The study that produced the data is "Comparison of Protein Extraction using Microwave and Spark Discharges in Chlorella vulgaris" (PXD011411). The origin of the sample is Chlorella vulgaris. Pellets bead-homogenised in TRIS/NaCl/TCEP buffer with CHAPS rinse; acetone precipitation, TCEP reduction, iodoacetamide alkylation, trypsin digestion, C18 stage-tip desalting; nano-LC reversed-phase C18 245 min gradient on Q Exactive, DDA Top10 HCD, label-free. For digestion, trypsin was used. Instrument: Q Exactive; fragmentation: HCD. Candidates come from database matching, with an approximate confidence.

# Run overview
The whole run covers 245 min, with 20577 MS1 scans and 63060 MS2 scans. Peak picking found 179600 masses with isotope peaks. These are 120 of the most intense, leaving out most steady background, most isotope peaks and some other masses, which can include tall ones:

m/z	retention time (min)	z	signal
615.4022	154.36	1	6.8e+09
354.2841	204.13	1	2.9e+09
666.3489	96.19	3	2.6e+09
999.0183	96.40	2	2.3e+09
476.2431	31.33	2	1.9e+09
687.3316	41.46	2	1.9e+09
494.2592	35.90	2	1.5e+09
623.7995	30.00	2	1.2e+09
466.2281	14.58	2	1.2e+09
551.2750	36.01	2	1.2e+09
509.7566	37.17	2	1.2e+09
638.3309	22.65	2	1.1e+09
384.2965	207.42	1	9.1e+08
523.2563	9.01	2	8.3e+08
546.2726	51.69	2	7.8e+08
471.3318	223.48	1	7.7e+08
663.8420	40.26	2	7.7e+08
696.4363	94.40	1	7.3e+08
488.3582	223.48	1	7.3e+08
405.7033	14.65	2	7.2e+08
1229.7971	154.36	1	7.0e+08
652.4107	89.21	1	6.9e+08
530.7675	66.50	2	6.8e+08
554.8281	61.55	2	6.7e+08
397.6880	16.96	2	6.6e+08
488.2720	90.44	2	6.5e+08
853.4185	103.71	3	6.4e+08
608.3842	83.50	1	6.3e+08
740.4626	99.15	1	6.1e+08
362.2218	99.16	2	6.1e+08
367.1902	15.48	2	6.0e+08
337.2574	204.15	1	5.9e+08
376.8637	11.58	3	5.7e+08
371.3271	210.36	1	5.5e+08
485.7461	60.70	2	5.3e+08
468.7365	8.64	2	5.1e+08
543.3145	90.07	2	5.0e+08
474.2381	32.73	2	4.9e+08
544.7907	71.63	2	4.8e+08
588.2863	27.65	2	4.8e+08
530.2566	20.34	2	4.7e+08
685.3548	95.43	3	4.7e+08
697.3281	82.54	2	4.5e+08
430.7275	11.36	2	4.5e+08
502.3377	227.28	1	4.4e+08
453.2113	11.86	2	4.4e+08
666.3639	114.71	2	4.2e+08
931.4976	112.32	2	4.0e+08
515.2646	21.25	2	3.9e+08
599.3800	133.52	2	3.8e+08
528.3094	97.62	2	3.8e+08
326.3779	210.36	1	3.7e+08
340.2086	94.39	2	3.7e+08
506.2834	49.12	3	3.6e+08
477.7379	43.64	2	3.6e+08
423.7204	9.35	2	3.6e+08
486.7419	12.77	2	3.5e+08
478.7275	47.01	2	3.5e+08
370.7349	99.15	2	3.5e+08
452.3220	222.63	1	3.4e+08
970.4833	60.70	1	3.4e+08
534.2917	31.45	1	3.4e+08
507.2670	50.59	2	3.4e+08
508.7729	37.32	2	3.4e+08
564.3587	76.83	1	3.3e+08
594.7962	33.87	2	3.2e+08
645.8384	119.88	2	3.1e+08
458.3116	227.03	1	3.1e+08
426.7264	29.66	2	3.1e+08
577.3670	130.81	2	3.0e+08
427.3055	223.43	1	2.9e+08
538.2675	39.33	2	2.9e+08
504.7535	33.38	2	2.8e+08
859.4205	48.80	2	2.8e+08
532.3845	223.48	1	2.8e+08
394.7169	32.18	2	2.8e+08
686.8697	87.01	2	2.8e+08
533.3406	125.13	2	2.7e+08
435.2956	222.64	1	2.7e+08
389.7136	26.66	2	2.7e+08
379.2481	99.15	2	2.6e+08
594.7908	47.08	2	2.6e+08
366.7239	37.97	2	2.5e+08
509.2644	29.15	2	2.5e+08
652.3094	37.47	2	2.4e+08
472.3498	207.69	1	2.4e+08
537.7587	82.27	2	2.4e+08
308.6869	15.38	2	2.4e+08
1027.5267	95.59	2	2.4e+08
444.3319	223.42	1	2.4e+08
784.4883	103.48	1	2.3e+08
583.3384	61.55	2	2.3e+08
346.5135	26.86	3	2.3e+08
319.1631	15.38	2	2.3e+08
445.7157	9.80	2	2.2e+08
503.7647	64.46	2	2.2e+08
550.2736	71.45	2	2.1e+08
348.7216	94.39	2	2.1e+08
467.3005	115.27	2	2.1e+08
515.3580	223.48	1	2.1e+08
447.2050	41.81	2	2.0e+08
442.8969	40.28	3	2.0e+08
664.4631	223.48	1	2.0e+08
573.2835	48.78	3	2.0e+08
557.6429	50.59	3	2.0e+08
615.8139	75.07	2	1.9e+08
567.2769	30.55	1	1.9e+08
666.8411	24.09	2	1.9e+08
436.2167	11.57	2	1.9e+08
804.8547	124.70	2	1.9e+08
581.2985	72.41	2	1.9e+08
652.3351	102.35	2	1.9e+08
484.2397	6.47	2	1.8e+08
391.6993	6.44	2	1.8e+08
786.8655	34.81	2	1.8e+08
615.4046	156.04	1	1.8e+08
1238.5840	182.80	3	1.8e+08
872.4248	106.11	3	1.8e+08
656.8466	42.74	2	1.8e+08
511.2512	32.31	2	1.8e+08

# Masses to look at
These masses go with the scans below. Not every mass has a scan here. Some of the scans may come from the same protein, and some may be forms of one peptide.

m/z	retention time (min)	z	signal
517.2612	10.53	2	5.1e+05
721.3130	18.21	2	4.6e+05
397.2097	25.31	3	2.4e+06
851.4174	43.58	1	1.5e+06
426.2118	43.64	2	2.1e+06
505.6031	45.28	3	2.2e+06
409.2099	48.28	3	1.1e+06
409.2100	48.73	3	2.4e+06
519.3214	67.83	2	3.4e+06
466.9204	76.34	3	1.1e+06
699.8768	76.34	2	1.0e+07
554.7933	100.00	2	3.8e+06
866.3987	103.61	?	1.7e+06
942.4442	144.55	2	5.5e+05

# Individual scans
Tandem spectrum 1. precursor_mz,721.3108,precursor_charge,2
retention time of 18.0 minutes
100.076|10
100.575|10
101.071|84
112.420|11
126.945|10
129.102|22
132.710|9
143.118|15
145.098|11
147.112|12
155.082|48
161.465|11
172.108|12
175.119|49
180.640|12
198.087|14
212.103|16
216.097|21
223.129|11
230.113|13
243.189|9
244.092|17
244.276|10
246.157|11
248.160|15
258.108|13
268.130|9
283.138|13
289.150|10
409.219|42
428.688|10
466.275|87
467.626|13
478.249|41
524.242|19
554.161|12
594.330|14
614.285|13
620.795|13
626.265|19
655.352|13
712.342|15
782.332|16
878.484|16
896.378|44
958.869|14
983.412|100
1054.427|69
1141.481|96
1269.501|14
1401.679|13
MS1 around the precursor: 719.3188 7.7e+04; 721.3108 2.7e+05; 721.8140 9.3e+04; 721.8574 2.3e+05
Ion assignments: 101.071 Q immonium | 145.098 a2 | 155.082 b2-18 | 175.119 y1 | 198.087 int(QS-18) | 212.103 int(TQ-18) | 216.097 int(QS) | 230.113 int(TQ) | 244.092 int(NE) | 246.157 y2 | 283.138 b3-18 | 409.219 y3 | 524.242 y4 | 626.265 y11-18^2 | 782.332 y6 | 896.378 y7 | 983.412 y8 | 1054.427 y9 | 1141.481 y10
Putative peptide: ATQSASNEEDYAR, probability 0.99
Protein: Serine hydroxymethyltransferase (D9Q98_009977, A0A9D4TFS1)

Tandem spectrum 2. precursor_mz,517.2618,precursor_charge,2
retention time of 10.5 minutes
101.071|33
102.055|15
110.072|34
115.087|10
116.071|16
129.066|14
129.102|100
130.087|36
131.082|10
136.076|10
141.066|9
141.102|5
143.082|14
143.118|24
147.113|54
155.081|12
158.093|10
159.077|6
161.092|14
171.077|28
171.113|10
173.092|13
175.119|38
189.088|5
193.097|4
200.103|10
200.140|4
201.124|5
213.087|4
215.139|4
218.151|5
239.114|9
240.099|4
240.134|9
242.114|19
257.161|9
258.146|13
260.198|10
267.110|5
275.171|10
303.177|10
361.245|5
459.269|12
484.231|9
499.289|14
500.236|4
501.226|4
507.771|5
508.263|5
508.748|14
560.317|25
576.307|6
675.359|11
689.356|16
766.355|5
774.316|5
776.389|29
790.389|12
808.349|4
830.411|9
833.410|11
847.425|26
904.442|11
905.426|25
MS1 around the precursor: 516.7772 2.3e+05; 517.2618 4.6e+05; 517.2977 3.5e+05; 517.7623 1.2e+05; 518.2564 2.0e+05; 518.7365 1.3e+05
Ion assignments: 102.055 E immonium | 129.102 y1-18 | 130.087 y1-17 | 147.113 y1 | 260.198 y2 | 361.245 y3 | 508.263 prec-18^2 | 508.748 prec-17^2 | 675.359 y6 | 774.316 b7 | 790.389 y7 | 905.426 y8
Putative peptide: KDDNAETLK, probability 0.99
Protein: adenylate kinase (D9Q98_001886, A0A9D4TVD0)

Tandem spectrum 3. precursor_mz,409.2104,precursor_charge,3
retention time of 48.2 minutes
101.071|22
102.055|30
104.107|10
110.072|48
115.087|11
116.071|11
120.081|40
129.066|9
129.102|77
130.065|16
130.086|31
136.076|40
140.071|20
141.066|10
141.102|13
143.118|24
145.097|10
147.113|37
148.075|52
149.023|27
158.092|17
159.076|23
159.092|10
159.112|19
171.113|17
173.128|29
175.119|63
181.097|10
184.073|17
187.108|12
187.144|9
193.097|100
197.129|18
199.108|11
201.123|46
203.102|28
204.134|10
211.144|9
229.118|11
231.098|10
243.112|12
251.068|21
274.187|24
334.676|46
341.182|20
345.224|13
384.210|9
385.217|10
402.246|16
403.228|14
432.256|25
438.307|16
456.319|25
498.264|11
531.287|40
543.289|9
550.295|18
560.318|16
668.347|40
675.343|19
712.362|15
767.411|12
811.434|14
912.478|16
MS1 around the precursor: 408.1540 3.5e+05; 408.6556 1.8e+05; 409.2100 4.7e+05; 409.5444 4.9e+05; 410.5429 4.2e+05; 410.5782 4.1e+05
Ion assignments: 101.071 Q immonium | 102.055 E immonium | 110.072 H immonium | 158.092 y1-17 | 175.119 y1 | 203.102 a2 | 231.098 b2 | 334.676 y5^2 | 384.210 y6^2 | 385.217 y3-17 | 402.246 y3 | 498.264 y8^2 | 531.287 y4 | 668.347 y5 | 767.411 y6
Putative peptide: TEDLVHEVQR, probability 0.98
Protein: adenylate kinase (D9Q98_001886, A0A9D4TVD0)

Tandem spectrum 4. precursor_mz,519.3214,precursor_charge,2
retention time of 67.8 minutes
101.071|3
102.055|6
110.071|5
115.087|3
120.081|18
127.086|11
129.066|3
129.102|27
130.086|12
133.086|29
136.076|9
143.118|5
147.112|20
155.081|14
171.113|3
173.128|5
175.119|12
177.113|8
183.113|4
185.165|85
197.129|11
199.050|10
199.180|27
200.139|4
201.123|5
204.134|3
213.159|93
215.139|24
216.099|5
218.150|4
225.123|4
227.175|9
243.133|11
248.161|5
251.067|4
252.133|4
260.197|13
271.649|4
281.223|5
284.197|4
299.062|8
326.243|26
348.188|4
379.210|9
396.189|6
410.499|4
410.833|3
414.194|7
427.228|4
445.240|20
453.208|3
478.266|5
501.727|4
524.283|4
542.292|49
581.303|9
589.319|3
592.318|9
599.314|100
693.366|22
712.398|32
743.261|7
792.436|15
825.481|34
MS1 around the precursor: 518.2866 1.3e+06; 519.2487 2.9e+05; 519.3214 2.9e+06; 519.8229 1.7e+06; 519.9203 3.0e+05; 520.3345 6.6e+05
Ion assignments: 127.086 int(GP-28) | 129.102 y1-18 | 130.086 y1-17 | 143.118 int(IG-28) | 147.112 y1 | 155.081 int(GP) | 171.113 int(IG) | 185.165 a2 | 199.180 int(LI-28) | 204.134 y2 | 213.159 b2 | 227.175 int(LI) | 252.133 int(GPP) | 271.649 y6^2 | 284.197 int(LIG) | 326.243 b3 | 348.188 y4 | 396.189 int(PPGSG) | 427.228 y5-18 | 445.240 y5 | 524.283 y6-18 | 542.292 y6 | 581.303 y7-18 | 599.314 y7 | 712.398 y8 | 825.481 y9
Putative peptide: LVLIGPPGSGK, probability 0.99
Protein: adenylate kinase (D9Q98_001886, A0A9D4TVD0)
Likely also present: ELVTNVGFR [z=2] - 175.119 y1 | 243.133 b2 | 379.210 y3 | 592.318 y5 | 693.366 y6 | 792.436 y7

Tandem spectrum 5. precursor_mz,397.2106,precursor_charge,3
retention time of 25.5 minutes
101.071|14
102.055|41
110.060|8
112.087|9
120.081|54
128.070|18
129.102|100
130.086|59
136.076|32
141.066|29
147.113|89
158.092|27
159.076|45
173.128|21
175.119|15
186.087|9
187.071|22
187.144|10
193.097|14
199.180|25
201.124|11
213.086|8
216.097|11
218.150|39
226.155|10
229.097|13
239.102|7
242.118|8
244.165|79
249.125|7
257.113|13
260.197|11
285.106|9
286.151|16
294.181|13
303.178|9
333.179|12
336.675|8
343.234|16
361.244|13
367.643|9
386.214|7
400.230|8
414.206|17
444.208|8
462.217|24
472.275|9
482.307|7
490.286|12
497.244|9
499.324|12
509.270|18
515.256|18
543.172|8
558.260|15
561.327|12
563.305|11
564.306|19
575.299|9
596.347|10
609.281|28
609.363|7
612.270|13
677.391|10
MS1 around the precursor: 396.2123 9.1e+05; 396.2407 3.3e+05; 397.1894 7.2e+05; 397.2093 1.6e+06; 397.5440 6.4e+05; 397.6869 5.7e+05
Compared with scan 2, this peptide measures about 156.10 Da heavier. The peaks in common include scan 2's y1, y2 and y3.
Ion assignments: 102.055 E immonium | 112.087 R-17 immonium | 129.102 y1-18 | 130.086 y1-17 | 147.113 y1 | 249.125 b4-18^2 | 260.197 y2 | 343.234 y3-18 | 361.244 y3 | 400.230 b3 | 444.208 y8-18^2 | 472.275 y4-18 | 490.286 y4 | 497.244 b4-18 | 515.256 b4 | 561.327 y5 | 612.270 b5-17
Putative peptide: RKDDNAETLK, probability 0.99
Protein: adenylate kinase (D9Q98_001886, A0A9D4TVD0)

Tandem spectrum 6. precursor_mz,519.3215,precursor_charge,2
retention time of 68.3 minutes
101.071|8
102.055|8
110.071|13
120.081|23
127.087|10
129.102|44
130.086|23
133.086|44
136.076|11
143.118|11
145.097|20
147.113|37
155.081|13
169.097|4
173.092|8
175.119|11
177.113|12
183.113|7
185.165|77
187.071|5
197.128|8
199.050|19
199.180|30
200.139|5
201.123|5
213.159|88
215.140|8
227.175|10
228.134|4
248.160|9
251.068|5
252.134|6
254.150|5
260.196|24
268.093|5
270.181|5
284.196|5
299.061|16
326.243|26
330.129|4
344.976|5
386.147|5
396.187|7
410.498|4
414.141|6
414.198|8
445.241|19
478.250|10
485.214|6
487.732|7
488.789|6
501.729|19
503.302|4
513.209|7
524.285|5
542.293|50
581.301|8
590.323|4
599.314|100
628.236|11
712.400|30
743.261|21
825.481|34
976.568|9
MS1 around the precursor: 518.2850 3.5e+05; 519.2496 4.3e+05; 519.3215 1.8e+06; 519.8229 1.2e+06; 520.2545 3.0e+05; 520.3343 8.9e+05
The same precursor as scan 4. Shared peaks include scan 4's b2, b3, y1, y5, y6, y7, y8 and y9.
Ion assignments: 127.087 int(GP-28) | 129.102 y1-18 | 130.086 y1-17 | 147.113 y1 | 155.081 int(GP) | 185.165 a2 | 199.180 int(LI-28) | 213.159 b2 | 227.175 int(LI) | 252.134 int(GPP) | 284.196 int(LIG) | 326.243 b3 | 396.187 int(PPGSG) | 445.241 y5 | 524.285 y6-18 | 542.293 y6 | 581.301 y7-18 | 599.314 y7 | 712.400 y8 | 825.481 y9
Putative peptide: LVLIGPPGSGK, probability 0.99
Protein: adenylate kinase (D9Q98_001886, A0A9D4TVD0)

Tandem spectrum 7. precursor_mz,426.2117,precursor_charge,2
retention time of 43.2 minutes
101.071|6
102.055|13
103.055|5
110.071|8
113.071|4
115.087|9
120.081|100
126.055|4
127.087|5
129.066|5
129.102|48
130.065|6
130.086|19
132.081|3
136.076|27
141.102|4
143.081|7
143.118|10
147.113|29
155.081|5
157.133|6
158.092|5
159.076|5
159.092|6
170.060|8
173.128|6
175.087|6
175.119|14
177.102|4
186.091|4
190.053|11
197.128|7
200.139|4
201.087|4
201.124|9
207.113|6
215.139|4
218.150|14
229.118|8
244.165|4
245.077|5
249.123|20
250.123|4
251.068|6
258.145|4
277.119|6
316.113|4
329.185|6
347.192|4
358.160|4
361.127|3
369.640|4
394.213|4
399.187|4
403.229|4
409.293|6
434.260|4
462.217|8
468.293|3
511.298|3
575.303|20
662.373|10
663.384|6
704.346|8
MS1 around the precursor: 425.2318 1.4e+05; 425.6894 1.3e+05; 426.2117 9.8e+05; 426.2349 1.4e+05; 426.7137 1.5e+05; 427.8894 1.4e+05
Ion assignments: 129.102 y1-18 | 130.086 y1-17 | 147.113 y1 | 190.053 b1 | 394.213 prec-64^2 | 434.260 y4 | 662.373 y6
Putative peptide: (ac)-M(ox)DLSTVK, probability 0.90
Protein: adenylate kinase (D9Q98_001886, A0A9D4TVD0)

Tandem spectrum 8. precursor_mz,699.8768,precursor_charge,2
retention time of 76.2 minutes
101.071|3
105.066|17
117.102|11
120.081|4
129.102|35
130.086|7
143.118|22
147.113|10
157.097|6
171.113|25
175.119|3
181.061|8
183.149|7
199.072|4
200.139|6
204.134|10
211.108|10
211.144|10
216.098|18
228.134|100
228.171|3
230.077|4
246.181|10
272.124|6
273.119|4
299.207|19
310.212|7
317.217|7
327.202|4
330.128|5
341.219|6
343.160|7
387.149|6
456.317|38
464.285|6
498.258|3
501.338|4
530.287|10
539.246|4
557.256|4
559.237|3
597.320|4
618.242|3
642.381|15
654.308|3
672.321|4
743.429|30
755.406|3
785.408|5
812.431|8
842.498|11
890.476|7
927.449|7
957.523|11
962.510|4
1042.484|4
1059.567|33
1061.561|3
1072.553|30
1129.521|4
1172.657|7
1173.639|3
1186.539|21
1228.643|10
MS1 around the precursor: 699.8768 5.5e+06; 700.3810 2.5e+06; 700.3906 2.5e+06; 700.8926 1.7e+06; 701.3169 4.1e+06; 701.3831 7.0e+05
Ion assignments: 129.102 y1-18 | 130.086 y1-17 | 143.118 a2 | 147.113 y1 | 157.097 int(GV) | 171.113 b2 | 183.149 int(PL-28) | 200.139 a3 | 211.144 int(PL) | 228.134 b3 | 228.171 y2-18 | 246.181 y2 | 272.124 int(GVD) | 299.207 a4 | 310.212 int(PLV) | 327.202 b4 | 330.128 int(VDD) | 343.160 int(AGVD) | 387.149 int(GVDD) | 456.317 y4 | 539.246 b6-18 | 557.256 b6 | 642.381 y6 | 743.429 y7 | 842.498 y8 | 957.523 y9 | 1072.553 y10 | 1228.643 y12
Putative peptide: VAGVDDVTGEPLVK, probability 0.99
Protein: adenylate kinase (D9Q98_001886, A0A9D4TVD0)

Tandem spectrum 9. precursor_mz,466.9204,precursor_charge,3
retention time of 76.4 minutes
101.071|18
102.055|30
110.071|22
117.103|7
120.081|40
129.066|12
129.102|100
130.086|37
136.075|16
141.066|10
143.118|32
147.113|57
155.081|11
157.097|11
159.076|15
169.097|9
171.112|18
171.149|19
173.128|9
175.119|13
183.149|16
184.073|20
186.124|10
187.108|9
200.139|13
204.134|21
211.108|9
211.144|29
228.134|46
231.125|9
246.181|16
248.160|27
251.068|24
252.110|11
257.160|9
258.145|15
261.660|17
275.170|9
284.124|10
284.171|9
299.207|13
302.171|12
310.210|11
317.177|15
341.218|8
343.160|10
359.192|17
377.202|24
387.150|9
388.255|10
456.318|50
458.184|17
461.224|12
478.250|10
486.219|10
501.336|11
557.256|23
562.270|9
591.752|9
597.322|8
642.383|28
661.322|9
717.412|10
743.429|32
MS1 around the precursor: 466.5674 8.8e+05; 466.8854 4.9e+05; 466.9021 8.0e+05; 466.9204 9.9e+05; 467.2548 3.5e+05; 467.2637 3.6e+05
The same neutral mass as scan 8, in a different charge state and at about the same time. Recurring here: that scan's b2, b3, b6, y1, y2, y4, y6 and y7.
Ion assignments: 102.055 E immonium | 129.102 y1-18 | 130.086 y1-17 | 143.118 a2 | 147.113 y1 | 171.112 b2 | 200.139 a3 | 228.134 b3 | 246.181 y2 | 258.145 int(VTG) | 284.124 int(GEP) | 310.210 int(PLV) | 343.160 int(AGVD) | 387.150 int(GVDD) | 456.318 y4 | 557.256 b6 | 642.383 y6 | 743.429 y7
Putative peptide: VAGVDDVTGEPLVK, probability 0.99
Protein: adenylate kinase (D9Q98_001886, A0A9D4TVD0)

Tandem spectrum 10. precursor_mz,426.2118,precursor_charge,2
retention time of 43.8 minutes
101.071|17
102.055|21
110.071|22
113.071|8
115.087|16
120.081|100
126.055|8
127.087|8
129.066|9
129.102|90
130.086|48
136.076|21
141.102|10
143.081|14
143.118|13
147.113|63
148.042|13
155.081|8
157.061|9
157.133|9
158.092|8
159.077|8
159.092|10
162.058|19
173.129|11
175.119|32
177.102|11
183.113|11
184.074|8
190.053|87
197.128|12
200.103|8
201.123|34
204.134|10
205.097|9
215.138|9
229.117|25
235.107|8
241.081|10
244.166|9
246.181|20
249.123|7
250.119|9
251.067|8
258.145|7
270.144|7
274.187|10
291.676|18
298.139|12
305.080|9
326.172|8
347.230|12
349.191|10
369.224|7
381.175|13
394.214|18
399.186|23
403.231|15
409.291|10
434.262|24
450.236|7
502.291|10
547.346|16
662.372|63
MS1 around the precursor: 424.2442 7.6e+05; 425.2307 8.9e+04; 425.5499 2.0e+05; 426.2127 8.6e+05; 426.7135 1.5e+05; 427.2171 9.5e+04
Same precursor as scan 7. The peaks in common include scan 7's b1, y1, y4 and y6.
Ion assignments: 129.102 y1-18 | 130.086 y1-17 | 147.113 y1 | 162.058 a1 | 190.053 b1 | 241.081 b2-64 | 246.181 y2 | 305.080 b2 | 347.230 y3 | 394.214 prec-64^2 | 434.262 y4 | 547.346 y5 | 662.372 y6
Putative peptide: (ac)-M(ox)DLSTVK, probability 0.99
Protein: adenylate kinase (D9Q98_001886, A0A9D4TVD0)

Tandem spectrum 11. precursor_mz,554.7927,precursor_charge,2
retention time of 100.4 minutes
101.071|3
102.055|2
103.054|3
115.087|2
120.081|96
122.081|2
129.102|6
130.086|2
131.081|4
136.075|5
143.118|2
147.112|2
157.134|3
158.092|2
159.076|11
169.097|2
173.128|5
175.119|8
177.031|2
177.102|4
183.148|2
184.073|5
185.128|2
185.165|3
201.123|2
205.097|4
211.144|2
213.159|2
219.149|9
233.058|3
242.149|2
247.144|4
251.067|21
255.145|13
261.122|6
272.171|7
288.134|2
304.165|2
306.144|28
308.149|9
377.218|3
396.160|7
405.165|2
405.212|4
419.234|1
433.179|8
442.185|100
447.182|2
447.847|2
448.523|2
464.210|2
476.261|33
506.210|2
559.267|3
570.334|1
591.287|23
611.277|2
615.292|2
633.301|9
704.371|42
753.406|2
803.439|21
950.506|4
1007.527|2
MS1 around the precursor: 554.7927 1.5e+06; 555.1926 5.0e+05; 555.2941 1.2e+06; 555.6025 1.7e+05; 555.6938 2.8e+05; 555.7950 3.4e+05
Ion assignments: 120.081 F immonium | 131.081 a2 | 158.092 y1-17 | 159.076 b2 | 175.119 y1 | 177.102 int(GF-28) | 185.165 int(VL-28) | 205.097 int(GF) | 213.159 int(VL) | 219.149 int(FV-28) | 247.144 int(FV) | 255.145 y2-17 | 272.171 y2 | 288.134 b3-18 | 304.165 int(GFV) | 306.144 b3 | 377.218 a4 | 405.212 b4 | 476.261 y4 | 591.287 y5 | 704.371 y6 | 803.439 y7 | 950.506 y8 | 1007.527 y9
Putative peptide: TGFVLDGFPR, probability 0.99
Protein: adenylate kinase (D9Q98_001886, A0A9D4TVD0)

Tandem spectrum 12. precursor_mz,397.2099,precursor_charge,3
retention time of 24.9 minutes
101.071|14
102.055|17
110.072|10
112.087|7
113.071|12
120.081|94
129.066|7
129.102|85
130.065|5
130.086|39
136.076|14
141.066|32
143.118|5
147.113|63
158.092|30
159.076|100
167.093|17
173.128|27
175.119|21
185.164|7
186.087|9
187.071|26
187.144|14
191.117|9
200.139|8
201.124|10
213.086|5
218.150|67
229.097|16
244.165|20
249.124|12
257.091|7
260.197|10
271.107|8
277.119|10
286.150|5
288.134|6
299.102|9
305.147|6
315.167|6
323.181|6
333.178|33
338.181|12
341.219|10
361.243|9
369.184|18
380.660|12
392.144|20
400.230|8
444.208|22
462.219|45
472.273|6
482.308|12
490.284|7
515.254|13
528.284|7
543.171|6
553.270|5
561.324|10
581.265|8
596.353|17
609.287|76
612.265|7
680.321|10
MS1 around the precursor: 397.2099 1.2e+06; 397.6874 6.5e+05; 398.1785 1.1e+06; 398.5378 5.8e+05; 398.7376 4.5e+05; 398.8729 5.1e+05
Same precursor as scan 5. Shared peaks include scan 5's b3, b4, y1, y2, y3, y4 and y5.
Ion assignments: 102.055 E immonium | 112.087 R-17 immonium | 129.102 y1-18 | 130.086 y1-17 | 147.113 y1 | 249.124 b4-18^2 | 260.197 y2 | 338.181 y6^2 | 361.243 y3 | 400.230 b3 | 444.208 y8-18^2 | 472.273 y4-18 | 490.284 y4 | 515.254 b4 | 561.324 y5 | 612.265 b5-17
Putative peptide: RKDDNAETLK, probability 0.99
Protein: adenylate kinase (D9Q98_001886, A0A9D4TVD0)

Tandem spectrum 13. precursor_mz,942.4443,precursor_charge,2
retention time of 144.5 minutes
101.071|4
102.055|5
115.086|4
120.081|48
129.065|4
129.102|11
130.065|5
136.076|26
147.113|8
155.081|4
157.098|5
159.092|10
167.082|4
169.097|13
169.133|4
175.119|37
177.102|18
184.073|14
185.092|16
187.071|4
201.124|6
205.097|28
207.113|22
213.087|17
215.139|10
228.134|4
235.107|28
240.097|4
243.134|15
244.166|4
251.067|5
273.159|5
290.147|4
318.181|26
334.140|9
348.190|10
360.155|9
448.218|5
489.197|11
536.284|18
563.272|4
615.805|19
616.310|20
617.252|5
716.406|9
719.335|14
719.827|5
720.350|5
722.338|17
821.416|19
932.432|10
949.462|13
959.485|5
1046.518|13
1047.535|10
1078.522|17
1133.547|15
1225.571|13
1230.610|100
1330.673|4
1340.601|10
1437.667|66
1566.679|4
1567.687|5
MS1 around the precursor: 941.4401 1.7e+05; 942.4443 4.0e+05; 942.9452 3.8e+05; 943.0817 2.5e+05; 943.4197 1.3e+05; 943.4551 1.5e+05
Ion assignments: 101.071 Q immonium | 102.055 E immonium | 120.081 F immonium | 175.119 y1 | 177.102 a2 | 185.092 int(PD-28) | 187.071 int(AD) | 205.097 b2 | 213.087 int(PD) | 215.139 int(IE-28) | 228.134 int(QV) | 243.134 int(IE) | 290.147 y2 | 318.181 b3 | 334.140 int(ADF) | 360.155 int(PDF) | 489.197 int(EPDF) | 536.284 y4 | 617.252 int(PDFEQ) | 719.335 y12^2 | 722.338 y6 | 821.416 y7 | 932.432 y8-17 | 949.462 y8 | 1078.522 y9 | 1225.571 y10 | 1340.601 y11 | 1437.667 y12 | 1566.679 y13 | 1567.687 y13 iso1
Putative peptide: GFIEPDFEQVADFVDR, probability 0.99
Protein: Serine hydroxymethyltransferase (D9Q98_009977, A0A9D4TFS1)

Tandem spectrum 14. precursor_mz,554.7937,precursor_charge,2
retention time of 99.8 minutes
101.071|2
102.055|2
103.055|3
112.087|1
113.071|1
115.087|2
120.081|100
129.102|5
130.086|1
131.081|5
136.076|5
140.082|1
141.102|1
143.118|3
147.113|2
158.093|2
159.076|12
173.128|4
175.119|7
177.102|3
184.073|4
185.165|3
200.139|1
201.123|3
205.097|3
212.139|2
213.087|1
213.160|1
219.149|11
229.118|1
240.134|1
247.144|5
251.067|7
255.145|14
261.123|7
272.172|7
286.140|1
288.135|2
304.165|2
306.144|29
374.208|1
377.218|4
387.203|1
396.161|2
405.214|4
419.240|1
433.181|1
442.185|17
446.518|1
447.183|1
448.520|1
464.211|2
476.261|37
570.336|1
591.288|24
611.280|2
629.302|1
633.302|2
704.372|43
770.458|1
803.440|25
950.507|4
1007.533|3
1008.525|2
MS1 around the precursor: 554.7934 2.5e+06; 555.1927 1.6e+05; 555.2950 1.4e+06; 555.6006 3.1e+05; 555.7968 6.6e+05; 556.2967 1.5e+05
Same precursor as scan 11. The peaks in common include that scan's y1, y2, y4, y5, y6, y7, y8 and y9.
Ion assignments: 112.087 R-17 immonium | 120.081 F immonium | 131.081 a2 | 158.093 y1-17 | 159.076 b2 | 175.119 y1 | 177.102 int(GF-28) | 185.165 int(VL-28) | 201.123 int(LD-28) | 205.097 int(GF) | 213.160 int(VL) | 219.149 int(FV-28) | 229.118 int(LD) | 247.144 int(FV) | 255.145 y2-17 | 272.172 y2 | 286.140 int(LDG) | 288.135 b3-18 | 304.165 int(GFV) | 306.144 b3 | 377.218 a4 | 387.203 b4-18 | 405.214 b4 | 419.240 y3 | 476.261 y4 | 591.288 y5 | 704.372 y6 | 803.440 y7 | 950.507 y8 | 1007.533 y9
Putative peptide: TGFVLDGFPR, probability 0.99
Protein: adenylate kinase (D9Q98_001886, A0A9D4TVD0)

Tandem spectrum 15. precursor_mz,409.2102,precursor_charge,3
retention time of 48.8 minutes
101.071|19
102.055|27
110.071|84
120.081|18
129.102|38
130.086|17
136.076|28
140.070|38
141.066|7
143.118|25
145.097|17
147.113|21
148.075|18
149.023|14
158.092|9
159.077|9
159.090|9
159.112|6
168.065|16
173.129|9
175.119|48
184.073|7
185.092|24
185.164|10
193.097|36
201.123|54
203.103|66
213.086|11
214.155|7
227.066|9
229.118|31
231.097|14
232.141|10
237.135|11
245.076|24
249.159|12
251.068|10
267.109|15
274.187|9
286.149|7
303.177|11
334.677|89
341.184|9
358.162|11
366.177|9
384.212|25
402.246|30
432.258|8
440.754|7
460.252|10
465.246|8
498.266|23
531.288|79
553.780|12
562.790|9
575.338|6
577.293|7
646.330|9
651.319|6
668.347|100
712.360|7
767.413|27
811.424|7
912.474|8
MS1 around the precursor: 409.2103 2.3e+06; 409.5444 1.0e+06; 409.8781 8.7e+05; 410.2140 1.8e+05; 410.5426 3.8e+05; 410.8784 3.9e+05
The same precursor as scan 3. The peaks in common include scan 3's y1, y3, y4, y5, y5^2, y6, y6^2 and y8^2.
Ion assignments: 101.071 Q immonium | 102.055 E immonium | 110.071 H immonium | 158.092 y1-17 | 175.119 y1 | 201.123 int(DL-28) | 203.103 a2 | 213.086 b2-18 | 227.066 int(ED-18) | 229.118 int(DL) | 231.097 b2 | 237.135 int(VH) | 245.076 int(ED) | 267.109 int(HE) | 286.149 y2-17 | 303.177 y2 | 334.677 y5^2 | 358.162 int(EDL) | 366.177 int(VHE) | 384.212 y6^2 | 402.246 y3 | 440.754 y7^2 | 465.246 int(DLVH) | 498.266 y8^2 | 531.288 y4 | 553.780 y9-18^2 | 562.790 y9^2 | 651.319 y5-17 | 668.347 y5 | 767.413 y6
Putative peptide: TEDLVHEVQR, probability 0.99
Protein: adenylate kinase (D9Q98_001886, A0A9D4TVD0)

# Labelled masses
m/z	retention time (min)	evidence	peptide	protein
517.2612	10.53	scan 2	KDDNAETLK	adenylate kinase (A0A9D4TVD0)
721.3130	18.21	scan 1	ATQSASNEEDYAR	Serine hydroxymethyltransferase (A0A9D4TFS1)
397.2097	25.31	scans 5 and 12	RKDDNAETLK	adenylate kinase (A0A9D4TVD0)
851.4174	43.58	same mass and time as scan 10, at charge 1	(ac)-M(ox)DLSTVK	adenylate kinase (A0A9D4TVD0)
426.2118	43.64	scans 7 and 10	(ac)-M(ox)DLSTVK	adenylate kinase (A0A9D4TVD0)
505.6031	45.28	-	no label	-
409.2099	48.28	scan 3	TEDLVHEVQR	adenylate kinase (A0A9D4TVD0)
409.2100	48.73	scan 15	TEDLVHEVQR	adenylate kinase (A0A9D4TVD0)
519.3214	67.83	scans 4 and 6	LVLIGPPGSGK	adenylate kinase (A0A9D4TVD0)
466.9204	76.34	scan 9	VAGVDDVTGEPLVK	adenylate kinase (A0A9D4TVD0)
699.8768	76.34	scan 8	VAGVDDVTGEPLVK	adenylate kinase (A0A9D4TVD0)
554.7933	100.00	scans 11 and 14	TGFVLDGFPR	adenylate kinase (A0A9D4TVD0)
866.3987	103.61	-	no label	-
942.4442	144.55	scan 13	GFIEPDFEQVADFVDR	Serine hydroxymethyltransferase (A0A9D4TFS1)

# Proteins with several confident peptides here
- Scans 1 and 13: 2 peptides of Serine hydroxymethyltransferase (D9Q98_009977, A0A9D4TFS1). These scans cover residues 26-38 and 443-458 of its 517 residues.
- Scans 2, 3, 4, 5, 6, 7, 8, 9, 10, 11, 12, 14 and 15: 7 peptides of adenylate kinase (D9Q98_001886, A0A9D4TVD0). These scans cover residues 1-17, 29-39, 105-114 and 172-195 of its 237 residues.